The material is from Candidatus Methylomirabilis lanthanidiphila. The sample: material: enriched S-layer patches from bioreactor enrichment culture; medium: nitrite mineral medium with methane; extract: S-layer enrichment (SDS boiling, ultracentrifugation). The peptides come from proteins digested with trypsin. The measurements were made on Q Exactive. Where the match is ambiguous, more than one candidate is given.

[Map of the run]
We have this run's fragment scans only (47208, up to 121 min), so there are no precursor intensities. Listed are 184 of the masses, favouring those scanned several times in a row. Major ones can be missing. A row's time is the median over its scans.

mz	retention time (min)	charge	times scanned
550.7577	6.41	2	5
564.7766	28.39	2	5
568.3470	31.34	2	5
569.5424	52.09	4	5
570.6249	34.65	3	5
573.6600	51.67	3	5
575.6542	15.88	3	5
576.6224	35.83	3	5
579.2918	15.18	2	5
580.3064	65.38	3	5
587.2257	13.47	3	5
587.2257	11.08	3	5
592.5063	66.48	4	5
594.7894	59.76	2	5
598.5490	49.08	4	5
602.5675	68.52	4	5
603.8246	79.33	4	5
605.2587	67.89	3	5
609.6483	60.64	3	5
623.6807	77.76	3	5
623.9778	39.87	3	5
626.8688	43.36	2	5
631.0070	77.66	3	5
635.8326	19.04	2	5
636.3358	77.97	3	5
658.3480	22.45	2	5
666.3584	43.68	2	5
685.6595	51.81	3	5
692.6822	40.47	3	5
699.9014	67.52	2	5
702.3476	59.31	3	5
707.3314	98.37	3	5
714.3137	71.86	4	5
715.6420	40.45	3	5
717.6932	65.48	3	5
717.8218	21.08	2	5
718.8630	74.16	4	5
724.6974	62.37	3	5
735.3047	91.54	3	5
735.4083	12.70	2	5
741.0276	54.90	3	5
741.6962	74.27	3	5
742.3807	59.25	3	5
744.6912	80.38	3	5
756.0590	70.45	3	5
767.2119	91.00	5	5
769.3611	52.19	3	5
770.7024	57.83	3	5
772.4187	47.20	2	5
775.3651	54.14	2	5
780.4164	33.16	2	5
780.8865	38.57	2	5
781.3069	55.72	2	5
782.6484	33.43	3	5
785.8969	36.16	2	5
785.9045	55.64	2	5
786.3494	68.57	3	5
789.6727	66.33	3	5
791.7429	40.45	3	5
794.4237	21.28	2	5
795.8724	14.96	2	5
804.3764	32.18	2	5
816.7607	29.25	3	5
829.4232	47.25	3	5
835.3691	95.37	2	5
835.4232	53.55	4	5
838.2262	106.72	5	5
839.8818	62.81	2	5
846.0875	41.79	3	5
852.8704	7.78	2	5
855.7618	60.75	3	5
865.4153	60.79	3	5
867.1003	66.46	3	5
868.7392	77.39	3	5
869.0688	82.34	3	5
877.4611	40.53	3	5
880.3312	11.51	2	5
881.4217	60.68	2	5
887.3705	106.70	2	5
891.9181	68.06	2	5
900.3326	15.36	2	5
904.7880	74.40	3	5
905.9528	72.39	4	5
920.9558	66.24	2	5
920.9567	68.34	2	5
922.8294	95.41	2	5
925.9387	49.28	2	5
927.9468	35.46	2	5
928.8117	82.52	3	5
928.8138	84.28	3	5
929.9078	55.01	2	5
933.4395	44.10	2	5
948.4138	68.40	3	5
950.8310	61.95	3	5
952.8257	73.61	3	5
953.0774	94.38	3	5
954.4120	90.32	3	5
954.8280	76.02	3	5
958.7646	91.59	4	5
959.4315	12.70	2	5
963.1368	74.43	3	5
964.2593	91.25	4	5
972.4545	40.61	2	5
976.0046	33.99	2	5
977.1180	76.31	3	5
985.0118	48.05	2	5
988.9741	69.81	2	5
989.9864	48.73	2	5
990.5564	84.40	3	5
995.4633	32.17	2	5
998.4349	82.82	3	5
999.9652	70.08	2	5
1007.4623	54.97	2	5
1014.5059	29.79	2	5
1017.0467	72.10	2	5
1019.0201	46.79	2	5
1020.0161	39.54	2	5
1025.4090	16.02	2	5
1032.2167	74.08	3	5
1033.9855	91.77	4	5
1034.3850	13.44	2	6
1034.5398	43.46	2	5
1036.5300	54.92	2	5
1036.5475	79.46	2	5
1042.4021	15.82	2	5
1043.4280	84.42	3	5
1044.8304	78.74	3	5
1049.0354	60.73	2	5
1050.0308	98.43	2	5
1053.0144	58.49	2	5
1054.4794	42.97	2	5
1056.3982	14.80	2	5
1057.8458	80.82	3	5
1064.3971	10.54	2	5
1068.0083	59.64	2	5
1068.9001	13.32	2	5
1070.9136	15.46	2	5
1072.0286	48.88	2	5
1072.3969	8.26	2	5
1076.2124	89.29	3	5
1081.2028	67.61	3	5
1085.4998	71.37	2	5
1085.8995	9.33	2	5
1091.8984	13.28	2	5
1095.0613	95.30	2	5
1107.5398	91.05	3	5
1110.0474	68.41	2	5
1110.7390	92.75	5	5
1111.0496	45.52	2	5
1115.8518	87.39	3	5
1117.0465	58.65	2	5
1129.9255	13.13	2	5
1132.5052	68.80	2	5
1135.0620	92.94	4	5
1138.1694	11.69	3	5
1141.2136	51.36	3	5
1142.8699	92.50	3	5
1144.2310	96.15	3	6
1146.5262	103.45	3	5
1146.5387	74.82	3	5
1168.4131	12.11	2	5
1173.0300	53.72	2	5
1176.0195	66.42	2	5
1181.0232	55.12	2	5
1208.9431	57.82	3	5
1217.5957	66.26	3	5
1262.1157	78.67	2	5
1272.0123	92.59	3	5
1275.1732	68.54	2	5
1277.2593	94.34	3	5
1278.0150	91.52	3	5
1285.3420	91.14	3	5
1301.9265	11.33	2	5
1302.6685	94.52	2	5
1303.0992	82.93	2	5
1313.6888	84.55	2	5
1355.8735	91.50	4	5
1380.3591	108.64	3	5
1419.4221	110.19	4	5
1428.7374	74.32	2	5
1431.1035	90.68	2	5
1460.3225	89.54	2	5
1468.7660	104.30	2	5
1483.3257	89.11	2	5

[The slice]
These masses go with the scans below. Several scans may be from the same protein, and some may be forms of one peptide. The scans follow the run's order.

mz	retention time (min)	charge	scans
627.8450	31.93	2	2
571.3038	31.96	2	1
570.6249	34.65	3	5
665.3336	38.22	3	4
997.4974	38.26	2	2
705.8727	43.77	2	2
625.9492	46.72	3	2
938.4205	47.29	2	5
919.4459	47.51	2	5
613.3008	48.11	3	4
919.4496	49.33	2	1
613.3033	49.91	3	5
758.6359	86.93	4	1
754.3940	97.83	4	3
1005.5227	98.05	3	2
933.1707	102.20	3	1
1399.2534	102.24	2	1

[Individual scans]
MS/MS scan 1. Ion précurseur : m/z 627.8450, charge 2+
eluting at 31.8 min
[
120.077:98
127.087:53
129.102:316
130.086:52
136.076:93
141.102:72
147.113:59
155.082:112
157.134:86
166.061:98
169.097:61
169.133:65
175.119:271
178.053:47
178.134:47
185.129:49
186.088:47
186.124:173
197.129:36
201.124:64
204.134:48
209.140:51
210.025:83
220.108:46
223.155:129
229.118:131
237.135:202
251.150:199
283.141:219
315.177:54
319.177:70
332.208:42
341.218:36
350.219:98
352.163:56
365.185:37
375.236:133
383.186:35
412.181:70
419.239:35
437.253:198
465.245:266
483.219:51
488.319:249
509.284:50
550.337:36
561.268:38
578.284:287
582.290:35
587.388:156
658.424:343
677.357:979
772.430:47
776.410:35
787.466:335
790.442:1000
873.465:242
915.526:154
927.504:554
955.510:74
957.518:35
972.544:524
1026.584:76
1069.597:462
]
Likeliest peptide: LDVHLVTNSTR
Chance of being right: 0.99
Other candidates: none found
Labelled peaks:
175.119 → y1+
578.284 → y5+
677.357 → y6+
790.442 → y7+
927.504 → y8+
229.118 → b2+
465.245 → b4+
561.268 → y5-NH3+
772.430 → y7-H2O+
201.124 → a2+
437.253 → a4+
350.219 → VHL internal
352.163 → DVH internal

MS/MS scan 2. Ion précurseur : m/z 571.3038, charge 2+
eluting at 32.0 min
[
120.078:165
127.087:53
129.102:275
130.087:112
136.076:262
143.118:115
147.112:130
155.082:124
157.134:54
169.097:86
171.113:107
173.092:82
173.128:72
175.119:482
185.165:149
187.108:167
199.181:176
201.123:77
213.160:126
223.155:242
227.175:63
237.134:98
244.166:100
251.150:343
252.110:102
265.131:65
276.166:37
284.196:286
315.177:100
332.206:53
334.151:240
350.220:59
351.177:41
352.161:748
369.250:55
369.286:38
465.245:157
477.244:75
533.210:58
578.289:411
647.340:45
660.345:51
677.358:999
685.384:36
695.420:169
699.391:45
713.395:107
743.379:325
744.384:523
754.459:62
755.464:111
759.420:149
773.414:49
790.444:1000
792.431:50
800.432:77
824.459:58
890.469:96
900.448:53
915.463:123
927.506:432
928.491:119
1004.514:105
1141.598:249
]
Against scan 1, the neutral mass is about 113.08 Da lighter. The peaks in common include scan 1's y1+, y5+, y6+, y7+ and y8+. Shifted by that mass: that scan's b4+ to 352.161 (b3+ here).
Likeliest peptide: DVHLVTNSTR
Chance of being right: 0.99
Other candidates: none found
Labelled peaks:
175.119 → y1+
276.166 → y2+
477.244 → y4+
578.289 → y5+
677.358 → y6+
790.444 → y7+
927.506 → y8+
352.161 → b3+
465.245 → b4+
773.414 → y7-NH3+
334.151 → b3-H2O+
187.108 → a2+
1141.598 → parent+
173.128 → VT-CO internal
185.165 → LV-CO internal
201.123 → VT internal
213.160 → LV internal
223.155 → HL-CO internal
237.134 → VH internal
251.150 → HL internal
350.220 → VHL internal

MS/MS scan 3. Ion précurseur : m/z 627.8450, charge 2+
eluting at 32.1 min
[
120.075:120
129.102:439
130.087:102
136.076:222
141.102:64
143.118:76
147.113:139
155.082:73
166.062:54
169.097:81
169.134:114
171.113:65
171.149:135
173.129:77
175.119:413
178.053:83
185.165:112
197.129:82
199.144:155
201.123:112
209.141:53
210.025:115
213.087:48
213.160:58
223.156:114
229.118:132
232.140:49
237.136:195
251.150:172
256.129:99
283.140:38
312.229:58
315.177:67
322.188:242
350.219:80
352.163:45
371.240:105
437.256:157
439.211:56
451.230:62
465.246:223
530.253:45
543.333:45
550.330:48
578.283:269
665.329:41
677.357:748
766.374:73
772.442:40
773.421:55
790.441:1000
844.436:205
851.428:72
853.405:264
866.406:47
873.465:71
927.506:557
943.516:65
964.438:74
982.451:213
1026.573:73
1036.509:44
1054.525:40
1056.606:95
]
The same precursor as scan 1 and at about the same time. The peaks in common include that scan's b2+, b4+, y1+, y5+, y6+, y7+ and y8+.
Likeliest peptide: LDVHLVTNSTR
Chance of being right: 0.99
Other candidates: none found
Labelled peaks:
175.119 → y1+
578.283 → y5+
677.357 → y6+
790.441 → y7+
927.506 → y8+
1026.573 → y9+
229.118 → b2+
465.246 → b4+
772.442 → y7-H2O+
773.421 → y7-NH3+
201.123 → a2+
350.219 → VHL internal
352.163 → DVH internal

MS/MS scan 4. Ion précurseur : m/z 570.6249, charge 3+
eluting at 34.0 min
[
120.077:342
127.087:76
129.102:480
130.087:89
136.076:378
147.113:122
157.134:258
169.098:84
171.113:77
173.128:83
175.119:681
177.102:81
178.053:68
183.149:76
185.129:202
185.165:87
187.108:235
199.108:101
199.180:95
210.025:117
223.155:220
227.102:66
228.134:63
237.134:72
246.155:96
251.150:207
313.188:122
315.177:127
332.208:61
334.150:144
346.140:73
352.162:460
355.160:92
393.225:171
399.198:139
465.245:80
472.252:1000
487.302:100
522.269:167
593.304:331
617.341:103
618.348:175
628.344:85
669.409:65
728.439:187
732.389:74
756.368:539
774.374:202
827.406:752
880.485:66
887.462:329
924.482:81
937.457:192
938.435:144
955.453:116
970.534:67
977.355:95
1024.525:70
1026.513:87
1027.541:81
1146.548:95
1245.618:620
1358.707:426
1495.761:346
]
Relative to scan 2, the neutral mass is about 568.26 Da heavier. Recurring here: that scan's b3+, b4+ and y1+. Moved by the same mass: that scan's y5+ to 1146.548 (y10+ here), y6+ to 1245.618 (y11+ here), y7+ to 1358.707 (y12+ here), y8+ to 1495.761 (y13+ here).
Likeliest peptide: DVHLVTNSTRDPAER
Chance of being right: 0.85
Other candidates: something unlisted [0.15]
Labelled peaks:
175.119 → y1+
472.252 → y4+
1146.548 → y10+
1245.618 → y11+
1358.707 → y12+
1495.761 → y13+
352.162 → b3+
465.245 → b4+
827.406 → y7-NH3+
334.150 → b3-H2O+
187.108 → a2+

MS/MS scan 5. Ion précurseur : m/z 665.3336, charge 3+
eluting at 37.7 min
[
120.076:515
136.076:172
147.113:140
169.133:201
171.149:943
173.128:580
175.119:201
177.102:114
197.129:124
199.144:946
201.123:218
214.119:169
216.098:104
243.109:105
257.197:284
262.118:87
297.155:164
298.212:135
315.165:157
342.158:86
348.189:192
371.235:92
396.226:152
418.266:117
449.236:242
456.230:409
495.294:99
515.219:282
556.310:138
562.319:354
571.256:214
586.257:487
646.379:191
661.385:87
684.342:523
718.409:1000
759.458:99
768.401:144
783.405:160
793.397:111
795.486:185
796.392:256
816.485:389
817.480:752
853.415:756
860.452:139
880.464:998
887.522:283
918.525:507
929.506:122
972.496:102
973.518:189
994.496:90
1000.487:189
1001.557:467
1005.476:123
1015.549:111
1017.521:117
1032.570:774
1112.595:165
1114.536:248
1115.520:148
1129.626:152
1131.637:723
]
Likeliest peptide: RDQDAPIGFNPVLDHSGR
Chance of being right: 0.99
Other candidates: none found
Labelled peaks:
175.119 → y1+
456.230 → y4+
571.256 → y5+
684.342 → y6+
783.405 → y7+
880.464 → y8+
994.496 → y9+
515.219 → b4+
586.257 → b5+
342.158 → b6++
796.392 → b7+
853.415 → b8+
1000.487 → b9+
1114.536 → b10+
768.401 → a7+

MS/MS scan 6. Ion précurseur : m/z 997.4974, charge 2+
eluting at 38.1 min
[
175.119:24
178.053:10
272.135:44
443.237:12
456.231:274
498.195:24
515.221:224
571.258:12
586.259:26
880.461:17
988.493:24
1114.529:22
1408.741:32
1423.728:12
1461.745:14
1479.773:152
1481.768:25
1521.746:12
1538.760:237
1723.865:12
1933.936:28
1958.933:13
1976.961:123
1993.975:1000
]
Same neutral mass as scan 5, at another charge and at about the same time. Recurring here: scan 5's b4+, b5+, b10+, y1+, y4+, y5+ and y8+.
Likeliest peptide: RDQDAPIGFNPVLDHSGR
Chance of being right: 0.90
Other candidates: none found
Labelled peaks:
175.119 → y1+
456.231 → y4+
571.258 → y5+
880.461 → y8+
1408.741 → y13+
1479.773 → y14+
272.135 → b2+
515.221 → b4+
586.259 → b5+
1114.529 → b10+
1423.728 → b13+
1538.760 → b14+
498.195 → b4-NH3+
1521.746 → b14-NH3+
988.493 → parent-H2O++
1993.975 → parent+

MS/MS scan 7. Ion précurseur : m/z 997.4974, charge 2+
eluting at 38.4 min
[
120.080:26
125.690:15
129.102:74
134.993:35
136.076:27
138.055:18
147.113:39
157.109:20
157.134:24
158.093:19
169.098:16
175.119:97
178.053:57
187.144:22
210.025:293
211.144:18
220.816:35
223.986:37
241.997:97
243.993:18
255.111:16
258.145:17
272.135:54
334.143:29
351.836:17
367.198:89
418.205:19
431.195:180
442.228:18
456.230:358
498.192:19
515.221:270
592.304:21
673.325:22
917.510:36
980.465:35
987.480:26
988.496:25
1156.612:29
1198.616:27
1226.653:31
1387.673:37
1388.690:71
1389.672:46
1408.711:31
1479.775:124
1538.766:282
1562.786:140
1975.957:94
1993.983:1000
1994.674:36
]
The same precursor as scan 6 and at about the same time. Shared peaks include that scan's b2+, b4+, b14+, y1+, y4+, y13+ and y14+.
Likeliest peptide: RDQDAPIGFNPVLDHSGR
Chance of being right: 0.90
Other candidates: none found
Labelled peaks:
175.119 → y1+
456.230 → y4+
1198.616 → y11+
1408.711 → y13+
1479.775 → y14+
272.135 → b2+
515.221 → b4+
1538.766 → b14+
157.109 → y1-H2O+
158.093 → y1-NH3+
255.111 → b2-NH3+
498.192 → b4-NH3+
988.496 → parent-H2O++
1993.983 → parent+
120.080 → imm(F)

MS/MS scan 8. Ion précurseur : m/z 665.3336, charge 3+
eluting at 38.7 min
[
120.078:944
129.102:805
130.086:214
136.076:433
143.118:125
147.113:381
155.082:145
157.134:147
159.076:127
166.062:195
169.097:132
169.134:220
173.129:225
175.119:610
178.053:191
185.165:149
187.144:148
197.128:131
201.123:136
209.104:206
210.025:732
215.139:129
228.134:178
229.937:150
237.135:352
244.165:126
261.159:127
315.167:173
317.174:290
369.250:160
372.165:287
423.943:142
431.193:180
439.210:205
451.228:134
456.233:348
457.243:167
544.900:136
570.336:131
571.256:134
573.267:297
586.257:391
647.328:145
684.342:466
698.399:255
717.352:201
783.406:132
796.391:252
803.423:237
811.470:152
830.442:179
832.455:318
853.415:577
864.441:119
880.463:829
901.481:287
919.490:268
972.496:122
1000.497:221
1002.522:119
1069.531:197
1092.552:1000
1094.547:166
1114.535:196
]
Same precursor as scan 5. Recurring here: that scan's b9+, b10+, y1+, y4+, y5+, y6+, y7+ and y8+.
Likeliest peptide: RDQDAPIGFNPVLDHSGR
Chance of being right: 0.99
Other candidates: none found
Labelled peaks:
175.119 → y1+
456.233 → y4+
571.256 → y5+
684.342 → y6+
783.406 → y7+
880.463 → y8+
586.257 → b5+
796.391 → b7+
853.415 → b8+
1000.497 → b9+
1114.535 → b10+
439.210 → y4-NH3+
647.328 → y12-H2O++
972.496 → a9+
120.078 → imm(F)

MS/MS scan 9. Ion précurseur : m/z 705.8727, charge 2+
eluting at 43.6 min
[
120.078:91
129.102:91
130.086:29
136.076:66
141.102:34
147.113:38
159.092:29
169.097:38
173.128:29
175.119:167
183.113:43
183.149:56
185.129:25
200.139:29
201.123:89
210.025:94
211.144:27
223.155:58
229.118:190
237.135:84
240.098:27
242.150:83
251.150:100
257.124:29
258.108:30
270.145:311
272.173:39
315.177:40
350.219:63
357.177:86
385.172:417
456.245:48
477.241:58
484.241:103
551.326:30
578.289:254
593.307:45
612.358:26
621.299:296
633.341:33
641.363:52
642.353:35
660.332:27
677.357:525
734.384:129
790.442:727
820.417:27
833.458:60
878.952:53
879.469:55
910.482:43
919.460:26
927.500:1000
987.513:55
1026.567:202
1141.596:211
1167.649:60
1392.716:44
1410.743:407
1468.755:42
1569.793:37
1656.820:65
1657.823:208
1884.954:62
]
Compared with scan 1, the neutral mass is about 156.06 Da heavier. Shared peaks include that scan's y1+, y5+, y6+, y7+ and y8+. Moved by the same mass: that scan's b2+ to 385.172 (b4+ here), b4+ to 621.299 (b6+ here).
Likeliest peptide: (fo)-GALDVHLVTNSTR
Chance of being right: 0.85
Other candidates: something unlisted [0.15]
Labelled peaks:
175.119 → y1+
477.241 → y4+
578.289 → y5+
677.357 → y6+
790.442 → y7+
927.500 → y8+
1026.567 → y9+
1141.596 → y10+
270.145 → b3+
385.172 → b4+
484.241 → b5+
621.299 → b6+
734.384 → b7+
833.458 → b8+
660.332 → y6-NH3+
910.482 → y8-NH3+
242.150 → a3+
357.177 → a4+
456.245 → a5+
593.307 → a6+
173.128 → VT-CO internal
183.113 → VT-H2O internal
185.129 → AL internal
201.123 → VT internal
223.155 → HL-CO internal
229.118 → LD internal
237.135 → VH internal
251.150 → HL internal
350.219 → VHL internal

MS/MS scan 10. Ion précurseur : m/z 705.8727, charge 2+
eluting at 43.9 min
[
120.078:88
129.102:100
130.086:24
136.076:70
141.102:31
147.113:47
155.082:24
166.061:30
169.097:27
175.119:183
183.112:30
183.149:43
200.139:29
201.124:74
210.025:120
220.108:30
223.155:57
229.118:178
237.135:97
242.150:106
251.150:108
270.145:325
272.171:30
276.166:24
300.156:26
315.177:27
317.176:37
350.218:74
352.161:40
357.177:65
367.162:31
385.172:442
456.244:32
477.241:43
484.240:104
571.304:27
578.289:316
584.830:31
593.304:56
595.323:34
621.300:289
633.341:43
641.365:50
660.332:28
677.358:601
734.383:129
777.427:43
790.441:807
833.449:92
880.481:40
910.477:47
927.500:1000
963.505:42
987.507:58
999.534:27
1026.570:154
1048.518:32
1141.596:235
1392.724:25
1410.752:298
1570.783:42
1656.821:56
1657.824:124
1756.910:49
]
Same precursor as scan 9 and at about the same time. Recurring here: scan 9's y1+, y4+, y5+, y6+, y7+, y8+, y9+ and y10+.
Likeliest peptide: (fo)-GALDVHLVTNSTR
Chance of being right: 0.85
Other candidates: something unlisted [0.15]
Labelled peaks:
175.119 → y1+
276.166 → y2+
477.241 → y4+
578.289 → y5+
677.358 → y6+
790.441 → y7+
927.500 → y8+
1026.570 → y9+
1141.596 → y10+
571.304 → y10++
270.145 → b3+
385.172 → b4+
484.240 → b5+
621.300 → b6+
734.383 → b7+
833.449 → b8+
660.332 → y6-NH3+
910.477 → y8-NH3+
367.162 → b4-H2O+
242.150 → a3+
357.177 → a4+
456.244 → a5+
593.304 → a6+
183.112 → VT-H2O internal
201.124 → VT internal
223.155 → HL-CO internal
229.118 → LD internal
237.135 → VH internal
251.150 → HL internal
300.156 → ALD internal
350.218 → VHL internal
352.161 → DVH internal

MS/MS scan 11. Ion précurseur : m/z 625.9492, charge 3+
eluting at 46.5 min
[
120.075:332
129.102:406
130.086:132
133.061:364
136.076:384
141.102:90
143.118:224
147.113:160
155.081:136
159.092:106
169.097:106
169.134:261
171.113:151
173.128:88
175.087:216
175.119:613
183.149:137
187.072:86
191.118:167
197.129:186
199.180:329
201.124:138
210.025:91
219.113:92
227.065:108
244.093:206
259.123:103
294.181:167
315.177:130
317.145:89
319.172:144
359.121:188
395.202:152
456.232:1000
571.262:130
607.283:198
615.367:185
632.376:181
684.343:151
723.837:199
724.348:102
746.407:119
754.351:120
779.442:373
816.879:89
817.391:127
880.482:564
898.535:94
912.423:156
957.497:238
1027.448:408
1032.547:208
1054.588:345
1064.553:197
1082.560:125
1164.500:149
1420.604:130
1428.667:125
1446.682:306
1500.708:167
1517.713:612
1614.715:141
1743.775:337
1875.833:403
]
Likeliest peptide: unknown

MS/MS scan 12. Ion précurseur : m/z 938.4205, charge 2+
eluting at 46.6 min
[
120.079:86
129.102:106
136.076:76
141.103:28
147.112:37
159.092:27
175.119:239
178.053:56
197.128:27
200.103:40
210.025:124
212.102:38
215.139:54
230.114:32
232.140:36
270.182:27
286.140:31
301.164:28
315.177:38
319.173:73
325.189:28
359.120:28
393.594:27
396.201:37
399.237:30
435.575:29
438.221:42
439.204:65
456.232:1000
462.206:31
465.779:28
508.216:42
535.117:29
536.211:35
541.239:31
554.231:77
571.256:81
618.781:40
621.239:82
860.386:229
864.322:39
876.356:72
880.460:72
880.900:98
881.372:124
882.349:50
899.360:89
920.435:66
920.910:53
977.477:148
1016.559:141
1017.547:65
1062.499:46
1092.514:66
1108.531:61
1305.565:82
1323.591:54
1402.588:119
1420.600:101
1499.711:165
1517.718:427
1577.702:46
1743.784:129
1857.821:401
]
Likeliest peptide: unassigned

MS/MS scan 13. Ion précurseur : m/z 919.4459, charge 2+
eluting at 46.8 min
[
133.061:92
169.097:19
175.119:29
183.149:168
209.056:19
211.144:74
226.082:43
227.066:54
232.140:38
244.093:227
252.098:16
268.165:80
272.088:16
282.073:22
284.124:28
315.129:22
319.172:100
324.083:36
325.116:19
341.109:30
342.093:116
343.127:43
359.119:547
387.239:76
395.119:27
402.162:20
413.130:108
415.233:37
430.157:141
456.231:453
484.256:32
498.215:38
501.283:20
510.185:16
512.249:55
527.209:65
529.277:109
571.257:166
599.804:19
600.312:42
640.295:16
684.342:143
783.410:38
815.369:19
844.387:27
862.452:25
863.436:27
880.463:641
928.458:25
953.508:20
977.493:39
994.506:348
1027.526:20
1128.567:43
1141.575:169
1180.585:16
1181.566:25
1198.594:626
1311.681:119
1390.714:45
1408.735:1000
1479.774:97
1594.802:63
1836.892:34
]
Against scan 5, the neutral mass is about 156.10 Da lighter. Recurring here: that scan's y1+, y4+, y5+, y6+, y7+, y8+ and y9+. Shifted by that mass: scan 5's b4+ to 359.119 (b3+ here), b5+ to 430.157 (b4+ here), b7+ to 640.295 (b6+ here), b9+ to 844.387 (b8+ here).
Likeliest peptide: DQDAPIGFNPVLDHSGR
Chance of being right: 0.99
Other candidates: none found
Labelled peaks:
175.119 → y1+
232.140 → y2+
319.172 → y3+
456.231 → y4+
571.257 → y5+
684.342 → y6+
783.410 → y7+
880.463 → y8+
994.506 → y9+
1141.575 → y10+
1198.594 → y11+
599.804 → y11++
1311.681 → y12+
1408.735 → y13+
1479.774 → y14+
1594.802 → y15+
244.093 → b2+
359.119 → b3+
430.157 → b4+
527.209 → b5+
640.295 → b6+
844.387 → b8+
862.452 → y8-H2O+
863.436 → y8-NH3+
1180.585 → y11-H2O+
1181.566 → y11-NH3+
1390.714 → y13-H2O+
226.082 → b2-H2O+
227.066 → b2-NH3+
341.109 → b3-H2O+
342.093 → b3-NH3+
413.130 → b4-NH3+
510.185 → b5-NH3+
402.162 → a4+
169.097 → AP internal
183.149 → PI-CO internal
211.144 → PI internal
268.165 → PIG internal
284.124 → DAP internal
315.129 → QDA internal
415.233 → PIGF internal
529.277 → PIGFN internal

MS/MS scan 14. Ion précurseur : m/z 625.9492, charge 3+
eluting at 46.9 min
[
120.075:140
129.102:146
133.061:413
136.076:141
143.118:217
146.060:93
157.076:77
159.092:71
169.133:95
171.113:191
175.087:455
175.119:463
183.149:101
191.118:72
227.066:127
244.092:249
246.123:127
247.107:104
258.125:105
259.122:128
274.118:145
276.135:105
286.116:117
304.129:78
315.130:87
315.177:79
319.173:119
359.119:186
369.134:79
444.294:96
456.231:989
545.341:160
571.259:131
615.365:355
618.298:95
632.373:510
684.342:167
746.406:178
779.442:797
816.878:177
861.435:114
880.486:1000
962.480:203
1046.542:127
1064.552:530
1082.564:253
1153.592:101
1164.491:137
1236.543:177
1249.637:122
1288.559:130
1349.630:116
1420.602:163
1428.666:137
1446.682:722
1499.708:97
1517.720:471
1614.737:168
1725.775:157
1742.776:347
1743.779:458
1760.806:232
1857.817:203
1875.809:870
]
Likeliest peptide: no confident match

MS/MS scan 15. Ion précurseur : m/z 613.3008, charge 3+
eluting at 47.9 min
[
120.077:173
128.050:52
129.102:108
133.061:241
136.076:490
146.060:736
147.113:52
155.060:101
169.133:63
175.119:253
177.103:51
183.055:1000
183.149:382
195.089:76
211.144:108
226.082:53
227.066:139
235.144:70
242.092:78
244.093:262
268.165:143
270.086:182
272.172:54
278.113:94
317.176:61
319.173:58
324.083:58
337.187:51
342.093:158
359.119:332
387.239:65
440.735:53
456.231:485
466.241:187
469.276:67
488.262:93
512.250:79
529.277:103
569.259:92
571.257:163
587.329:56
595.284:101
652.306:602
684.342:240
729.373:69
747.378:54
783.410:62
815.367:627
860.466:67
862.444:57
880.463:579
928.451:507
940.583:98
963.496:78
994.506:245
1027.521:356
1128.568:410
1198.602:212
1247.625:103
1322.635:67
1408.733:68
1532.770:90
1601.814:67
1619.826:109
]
The same neutral mass as scan 13, at another charge. Recurring here: scan 13's y4+, y5+, y6+, y7+, y8+, y9+, y11+ and y13+.
Likeliest peptide: DQDAPIGFNPVLDHSGR
Chance of being right: 0.99
Other candidates: none found
Labelled peaks:
175.119 → y1+
319.173 → y3+
456.231 → y4+
571.257 → y5+
684.342 → y6+
783.410 → y7+
880.463 → y8+
440.735 → y8++
994.506 → y9+
1198.602 → y11+
1408.733 → y13+
244.093 → b2+
359.119 → b3+
862.444 → y8-H2O+
226.082 → b2-H2O+
227.066 → b2-NH3+
342.093 → b3-NH3+
268.165 → PIG internal
529.277 → PIGFN internal

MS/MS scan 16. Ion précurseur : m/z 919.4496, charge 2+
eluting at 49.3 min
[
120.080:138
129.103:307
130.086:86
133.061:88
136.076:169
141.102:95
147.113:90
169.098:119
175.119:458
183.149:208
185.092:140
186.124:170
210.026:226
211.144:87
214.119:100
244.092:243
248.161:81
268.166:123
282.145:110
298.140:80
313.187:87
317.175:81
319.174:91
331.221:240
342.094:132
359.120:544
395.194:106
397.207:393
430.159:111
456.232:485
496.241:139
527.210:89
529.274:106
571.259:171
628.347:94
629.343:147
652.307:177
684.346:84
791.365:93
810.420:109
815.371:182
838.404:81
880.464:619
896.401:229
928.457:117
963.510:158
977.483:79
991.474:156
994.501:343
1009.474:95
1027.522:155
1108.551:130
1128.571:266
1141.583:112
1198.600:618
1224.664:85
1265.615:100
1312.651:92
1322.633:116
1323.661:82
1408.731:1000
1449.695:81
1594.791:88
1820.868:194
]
Same neutral mass as scan 15, at another charge. Recurring here: that scan's y3+, y4+, y5+, y6+, y8+, y9+, y11+ and y13+.
Likeliest peptide: DQDAPIGFNPVLDHSGR
Chance of being right: 0.99
Other candidates: none found
Labelled peaks:
175.119 → y1+
319.174 → y3+
456.232 → y4+
571.259 → y5+
684.346 → y6+
880.464 → y8+
994.501 → y9+
1141.583 → y10+
1198.600 → y11+
1408.731 → y13+
1594.791 → y15+
244.092 → b2+
359.120 → b3+
430.159 → b4+
527.210 → b5+
977.483 → y9-NH3+
342.094 → b3-NH3+
141.102 → AP-CO internal
169.098 → AP internal
183.149 → PI-CO internal
211.144 → PI internal
268.166 → PIG internal
397.207 → DAPI internal
529.274 → PIGFN internal
120.080 → imm(F)

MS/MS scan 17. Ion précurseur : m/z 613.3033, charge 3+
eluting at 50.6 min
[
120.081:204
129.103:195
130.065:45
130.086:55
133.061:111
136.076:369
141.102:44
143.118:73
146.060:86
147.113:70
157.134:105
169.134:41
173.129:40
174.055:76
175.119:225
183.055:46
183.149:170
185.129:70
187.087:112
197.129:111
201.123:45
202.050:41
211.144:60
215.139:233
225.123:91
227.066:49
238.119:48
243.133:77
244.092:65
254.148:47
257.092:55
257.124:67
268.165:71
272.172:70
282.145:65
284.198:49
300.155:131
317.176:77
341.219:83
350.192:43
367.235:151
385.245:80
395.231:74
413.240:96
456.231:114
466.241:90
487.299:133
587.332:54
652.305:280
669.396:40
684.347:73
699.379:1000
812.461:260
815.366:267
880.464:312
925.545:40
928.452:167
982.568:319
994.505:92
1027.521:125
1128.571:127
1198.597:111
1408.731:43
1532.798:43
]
Same neutral mass as scan 16, in a different charge state. Shared peaks include scan 16's b2+, y1+, y4+, y6+, y8+, y9+, y11+ and y13+.
Likeliest peptide: DQDAPIGFNPVLDHSGR
Chance of being right: 0.99
Other candidates: none found
Labelled peaks:
175.119 → y1+
456.231 → y4+
684.347 → y6+
880.464 → y8+
994.505 → y9+
1198.597 → y11+
1408.731 → y13+
244.092 → b2+
227.066 → b2-NH3+
120.081 → imm(F)

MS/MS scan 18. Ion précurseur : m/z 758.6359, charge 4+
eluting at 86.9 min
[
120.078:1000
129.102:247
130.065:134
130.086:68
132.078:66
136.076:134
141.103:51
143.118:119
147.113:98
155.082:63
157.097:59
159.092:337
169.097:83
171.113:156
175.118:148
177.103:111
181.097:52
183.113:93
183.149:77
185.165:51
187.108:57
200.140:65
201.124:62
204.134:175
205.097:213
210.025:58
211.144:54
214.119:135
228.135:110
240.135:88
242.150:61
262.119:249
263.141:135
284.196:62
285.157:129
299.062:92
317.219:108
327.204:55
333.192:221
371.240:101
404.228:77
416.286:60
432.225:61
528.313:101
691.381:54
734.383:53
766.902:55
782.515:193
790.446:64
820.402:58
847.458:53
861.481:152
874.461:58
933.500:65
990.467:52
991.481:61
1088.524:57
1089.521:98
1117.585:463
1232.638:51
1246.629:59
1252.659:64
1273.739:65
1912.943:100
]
Likeliest peptide: KLEDSLM(ox)GHAIISDLSEGWAAVYPAAAAK via the M+1 peak
Chance of being right: 0.55
Other candidates: something unlisted [0.45]
Labelled peaks:
147.113 → y1+
528.313 → y6+
691.381 → y7+
790.446 → y8+
861.481 → y9+
1912.943 → b18+
129.102 → y1-H2O+
130.086 → y1-NH3+
200.140 → y2-H2O+
201.124 → y2-NH3+
136.076 → imm(Y)
159.092 → imm(W)

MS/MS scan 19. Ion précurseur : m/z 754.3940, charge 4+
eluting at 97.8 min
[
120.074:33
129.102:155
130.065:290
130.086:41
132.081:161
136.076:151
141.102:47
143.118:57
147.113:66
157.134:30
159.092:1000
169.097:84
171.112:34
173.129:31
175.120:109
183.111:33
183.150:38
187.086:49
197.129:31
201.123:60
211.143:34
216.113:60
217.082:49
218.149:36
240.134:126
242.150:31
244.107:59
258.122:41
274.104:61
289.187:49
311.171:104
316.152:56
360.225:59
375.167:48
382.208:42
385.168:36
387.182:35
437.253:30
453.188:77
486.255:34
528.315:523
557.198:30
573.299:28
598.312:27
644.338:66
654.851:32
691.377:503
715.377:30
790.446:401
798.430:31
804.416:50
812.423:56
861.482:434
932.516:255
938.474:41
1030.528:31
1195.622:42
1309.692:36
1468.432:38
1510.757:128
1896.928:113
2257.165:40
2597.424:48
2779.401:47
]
Likeliest peptide: KLEDSLMGHAIISDLSEGWAAVYPAAAAK
Chance of being right: 0.99
Other candidates: none found
Labelled peaks:
147.113 → y1+
218.149 → y2+
289.187 → y3+
360.225 → y4+
528.315 → y6+
691.377 → y7+
790.446 → y8+
861.482 → y9+
932.516 → y10+
486.255 → b4+
1195.622 → b11+
598.312 → b11++
654.851 → b12++
1510.757 → b14+
812.423 → b15++
1896.928 → b18+
129.102 → y1-H2O+
130.086 → y1-NH3+
201.123 → y2-NH3+
141.102 → PA-CO internal
143.118 → AV-CO internal
169.097 → PA internal
171.112 → AV internal
216.113 → GW-CO internal
217.082 → SE internal
240.134 → PAA internal
242.150 → AAV internal
244.107 → GW internal
258.122 → WA internal
274.104 → SEG internal
311.171 → PAAA internal
316.152 → DSL internal
382.208 → PAAAA internal
136.076 → imm(Y)
159.092 → imm(W)

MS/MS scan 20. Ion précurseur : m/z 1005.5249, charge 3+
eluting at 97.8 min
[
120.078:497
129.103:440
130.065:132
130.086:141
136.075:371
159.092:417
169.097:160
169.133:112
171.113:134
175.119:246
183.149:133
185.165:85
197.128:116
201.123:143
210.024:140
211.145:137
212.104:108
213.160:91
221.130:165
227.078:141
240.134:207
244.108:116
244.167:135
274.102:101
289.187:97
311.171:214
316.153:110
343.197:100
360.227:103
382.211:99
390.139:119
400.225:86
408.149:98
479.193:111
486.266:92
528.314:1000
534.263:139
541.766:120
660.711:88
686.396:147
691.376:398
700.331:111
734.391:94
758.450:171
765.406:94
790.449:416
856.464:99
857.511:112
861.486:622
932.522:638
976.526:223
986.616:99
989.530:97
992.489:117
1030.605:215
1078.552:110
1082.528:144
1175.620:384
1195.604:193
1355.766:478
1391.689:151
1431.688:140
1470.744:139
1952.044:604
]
The same neutral mass as scan 19, in a different charge state and at about the same time. Shared peaks include scan 19's b11+, y3+, y4+, y6+, y7+, y8+, y9+ and y10+.
Likeliest peptide: KLEDSLMGHAIISDLSEGWAAVYPAAAAK
Chance of being right: 0.90
Other candidates: none found
Labelled peaks:
289.187 → y3+
360.227 → y4+
528.314 → y6+
691.376 → y7+
790.449 → y8+
861.486 → y9+
932.522 → y10+
1175.620 → y12+
1391.689 → y14+
486.266 → b4+
1082.528 → b10+
541.766 → b10++
1195.604 → b11+
129.103 → y1-H2O+
130.086 → y1-NH3+
201.123 → y2-NH3+
343.197 → y4-NH3+
169.097 → PA internal
171.113 → AV internal
240.134 → PAA internal
244.108 → GW internal
274.102 → SEG internal
311.171 → PAAA internal
316.153 → DSL internal
382.211 → PAAAA internal
136.075 → imm(Y)
159.092 → imm(W)

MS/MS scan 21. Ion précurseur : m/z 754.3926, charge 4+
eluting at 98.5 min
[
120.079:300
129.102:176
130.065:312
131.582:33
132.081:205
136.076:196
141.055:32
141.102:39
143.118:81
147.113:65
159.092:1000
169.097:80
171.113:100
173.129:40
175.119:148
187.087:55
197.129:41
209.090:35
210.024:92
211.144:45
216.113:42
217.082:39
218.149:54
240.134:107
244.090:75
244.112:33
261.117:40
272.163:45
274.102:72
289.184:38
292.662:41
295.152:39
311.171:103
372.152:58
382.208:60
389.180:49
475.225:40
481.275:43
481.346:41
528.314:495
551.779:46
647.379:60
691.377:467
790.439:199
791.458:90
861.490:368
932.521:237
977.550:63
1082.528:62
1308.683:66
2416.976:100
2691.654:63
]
Same precursor as scan 19. Recurring here: that scan's y1+, y2+, y3+, y6+, y7+, y8+, y9+ and y10+.
Likeliest peptide: KLEDSLMGHAIISDLSEGWAAVYPAAAAK
Chance of being right: 0.90
Other candidates: none found
Labelled peaks:
147.113 → y1+
218.149 → y2+
289.184 → y3+
528.314 → y6+
691.377 → y7+
790.439 → y8+
861.490 → y9+
932.521 → y10+
1082.528 → b10+
1308.683 → b12+
129.102 → y1-H2O+
272.163 → y3-NH3+
141.102 → PA-CO internal
143.118 → AV-CO internal
169.097 → PA internal
171.113 → AV internal
217.082 → SE internal
240.134 → PAA internal
274.102 → SEG internal
311.171 → PAAA internal
382.208 → PAAAA internal
136.076 → imm(Y)
159.092 → imm(W)

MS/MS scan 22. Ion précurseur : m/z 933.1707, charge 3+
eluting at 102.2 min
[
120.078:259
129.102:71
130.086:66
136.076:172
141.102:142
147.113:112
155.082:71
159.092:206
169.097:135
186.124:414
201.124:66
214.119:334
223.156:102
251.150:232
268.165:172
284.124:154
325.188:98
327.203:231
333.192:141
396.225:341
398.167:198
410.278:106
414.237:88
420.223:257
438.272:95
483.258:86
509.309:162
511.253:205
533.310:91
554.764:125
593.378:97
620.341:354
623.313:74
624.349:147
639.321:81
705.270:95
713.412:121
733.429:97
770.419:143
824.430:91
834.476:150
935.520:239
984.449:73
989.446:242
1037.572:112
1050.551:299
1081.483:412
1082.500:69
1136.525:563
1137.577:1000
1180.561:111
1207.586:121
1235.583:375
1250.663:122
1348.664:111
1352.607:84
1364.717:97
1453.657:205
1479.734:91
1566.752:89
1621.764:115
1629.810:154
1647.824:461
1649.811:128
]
Likeliest peptide: NVLSLWGPGLLPADNLSDTTISLSWK
Chance of being right: 0.99
Other candidates: none found
Labelled peaks:
147.113 → y1+
333.192 → y2+
420.223 → y3+
533.310 → y4+
620.341 → y5+
733.429 → y6+
834.476 → y7+
935.520 → y8+
1050.551 → y9+
1137.577 → y10+
1250.663 → y11+
1364.717 → y12+
1479.734 → y13+
1647.824 → y15+
824.430 → y23+++
214.119 → b2+
327.203 → b3+
414.237 → b4+
770.419 → b7+
1037.572 → b10+
129.102 → y1-H2O+
130.086 → y1-NH3+
1629.810 → y15-H2O+
396.225 → b4-H2O+
509.309 → b5-H2O+
186.124 → a2+
141.102 → PA-CO internal
155.082 → GP internal
169.097 → PA internal
201.124 → LS internal
268.165 → PGL internal
284.124 → PAD internal
325.188 → GPGL internal
398.167 → PADN internal
511.253 → PADNL internal
159.092 → imm(W)

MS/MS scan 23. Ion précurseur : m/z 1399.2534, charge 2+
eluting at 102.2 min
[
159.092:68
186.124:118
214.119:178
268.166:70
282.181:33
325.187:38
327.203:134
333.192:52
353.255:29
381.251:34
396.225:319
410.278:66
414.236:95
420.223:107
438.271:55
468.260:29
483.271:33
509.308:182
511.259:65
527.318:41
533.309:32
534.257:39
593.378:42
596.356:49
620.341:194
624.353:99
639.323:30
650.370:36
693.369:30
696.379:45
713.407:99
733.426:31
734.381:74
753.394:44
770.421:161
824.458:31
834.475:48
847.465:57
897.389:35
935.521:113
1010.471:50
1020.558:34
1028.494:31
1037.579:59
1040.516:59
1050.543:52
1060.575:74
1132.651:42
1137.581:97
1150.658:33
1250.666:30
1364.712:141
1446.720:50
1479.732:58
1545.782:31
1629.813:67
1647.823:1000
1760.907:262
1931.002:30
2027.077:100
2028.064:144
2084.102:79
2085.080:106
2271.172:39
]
The same neutral mass as scan 22, in a different charge state and at about the same time. The peaks in common include scan 22's y7+, y8+, y9+, y10+, y11+, y12+, y13+ and y15+.
Likeliest peptide: NVLSLWGPGLLPADNLSDTTISLSWK
Chance of being right: 0.99
Other candidates: none found
Labelled peaks:
333.192 → y2+
420.223 → y3+
533.309 → y4+
620.341 → y5+
733.426 → y6+
834.475 → y7+
935.521 → y8+
1050.543 → y9+
1137.581 → y10+
1250.666 → y11+
1364.712 → y12+
1479.732 → y13+
1647.823 → y15+
1760.907 → y16+
1931.002 → y18+
2028.064 → y19+
2085.080 → y20+
2271.172 → y21+
214.119 → b2+
327.203 → b3+
414.236 → b4+
527.318 → b5+
770.421 → b7+
1037.579 → b10+
1150.658 → b11+
1629.813 → y15-H2O+
396.225 → b4-H2O+
509.308 → b5-H2O+
696.379 → b6-NH3+
753.394 → b7-NH3+
1020.558 → b10-NH3+
1132.651 → b11-H2O+
186.124 → a2+
268.166 → PGL internal
282.181 → LPA internal
325.187 → GPGL internal
381.251 → PGLL internal
159.092 → imm(W)

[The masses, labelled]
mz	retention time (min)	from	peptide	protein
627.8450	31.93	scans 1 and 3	LDVHLVTNSTR	Uncharacterized protein (A0A564ZLG0)
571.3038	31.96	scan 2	DVHLVTNSTR	Uncharacterized protein (A0A564ZLG0)
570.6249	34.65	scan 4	DVHLVTNSTRDPAER	Uncharacterized protein (A0A564ZLG0)
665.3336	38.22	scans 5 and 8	RDQDAPIGFNPVLDHSGR	Uncharacterized protein (A0A564ZLG0)
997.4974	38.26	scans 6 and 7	RDQDAPIGFNPVLDHSGR	Uncharacterized protein (A0A564ZLG0)
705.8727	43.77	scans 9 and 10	(fo)-GALDVHLVTNSTR	Uncharacterized protein (A0A564ZLG0)
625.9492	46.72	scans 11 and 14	not assigned	-
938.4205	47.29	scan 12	not assigned	-
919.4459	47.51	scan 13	DQDAPIGFNPVLDHSGR	Uncharacterized protein (A0A564ZLG0)
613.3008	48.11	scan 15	DQDAPIGFNPVLDHSGR	Uncharacterized protein (A0A564ZLG0)
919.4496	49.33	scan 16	DQDAPIGFNPVLDHSGR	Uncharacterized protein (A0A564ZLG0)
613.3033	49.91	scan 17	DQDAPIGFNPVLDHSGR	Uncharacterized protein (A0A564ZLG0)
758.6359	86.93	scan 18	KLEDSLM(ox)GHAIISDLSEGWAAVYPAAAAK via the M+1 peak (uncertain)	Uncharacterized protein (A0A564ZLG0), if the peptide is right
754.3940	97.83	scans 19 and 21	KLEDSLMGHAIISDLSEGWAAVYPAAAAK	Uncharacterized protein (A0A564ZLG0)
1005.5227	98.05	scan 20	KLEDSLMGHAIISDLSEGWAAVYPAAAAK	Uncharacterized protein (A0A564ZLG0)
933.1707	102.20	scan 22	NVLSLWGPGLLPADNLSDTTISLSWK	Uncharacterized protein (A0A564ZLG0)
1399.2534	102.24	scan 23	NVLSLWGPGLLPADNLSDTTISLSWK	Uncharacterized protein (A0A564ZLG0)

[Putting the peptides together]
- Scans 1, 2, 3, 4, 5, 6, 7, 8, 9, 10, 13, 15, 16, 17, 19, 20, 21, 22 and 23: 8 peptides of Uncharacterized protein (MELA_02082, A0A564ZLG0). These scans cover residues 180-226, 270-295 and 427-444 of its 534 residues. Scan 18 may belong here too.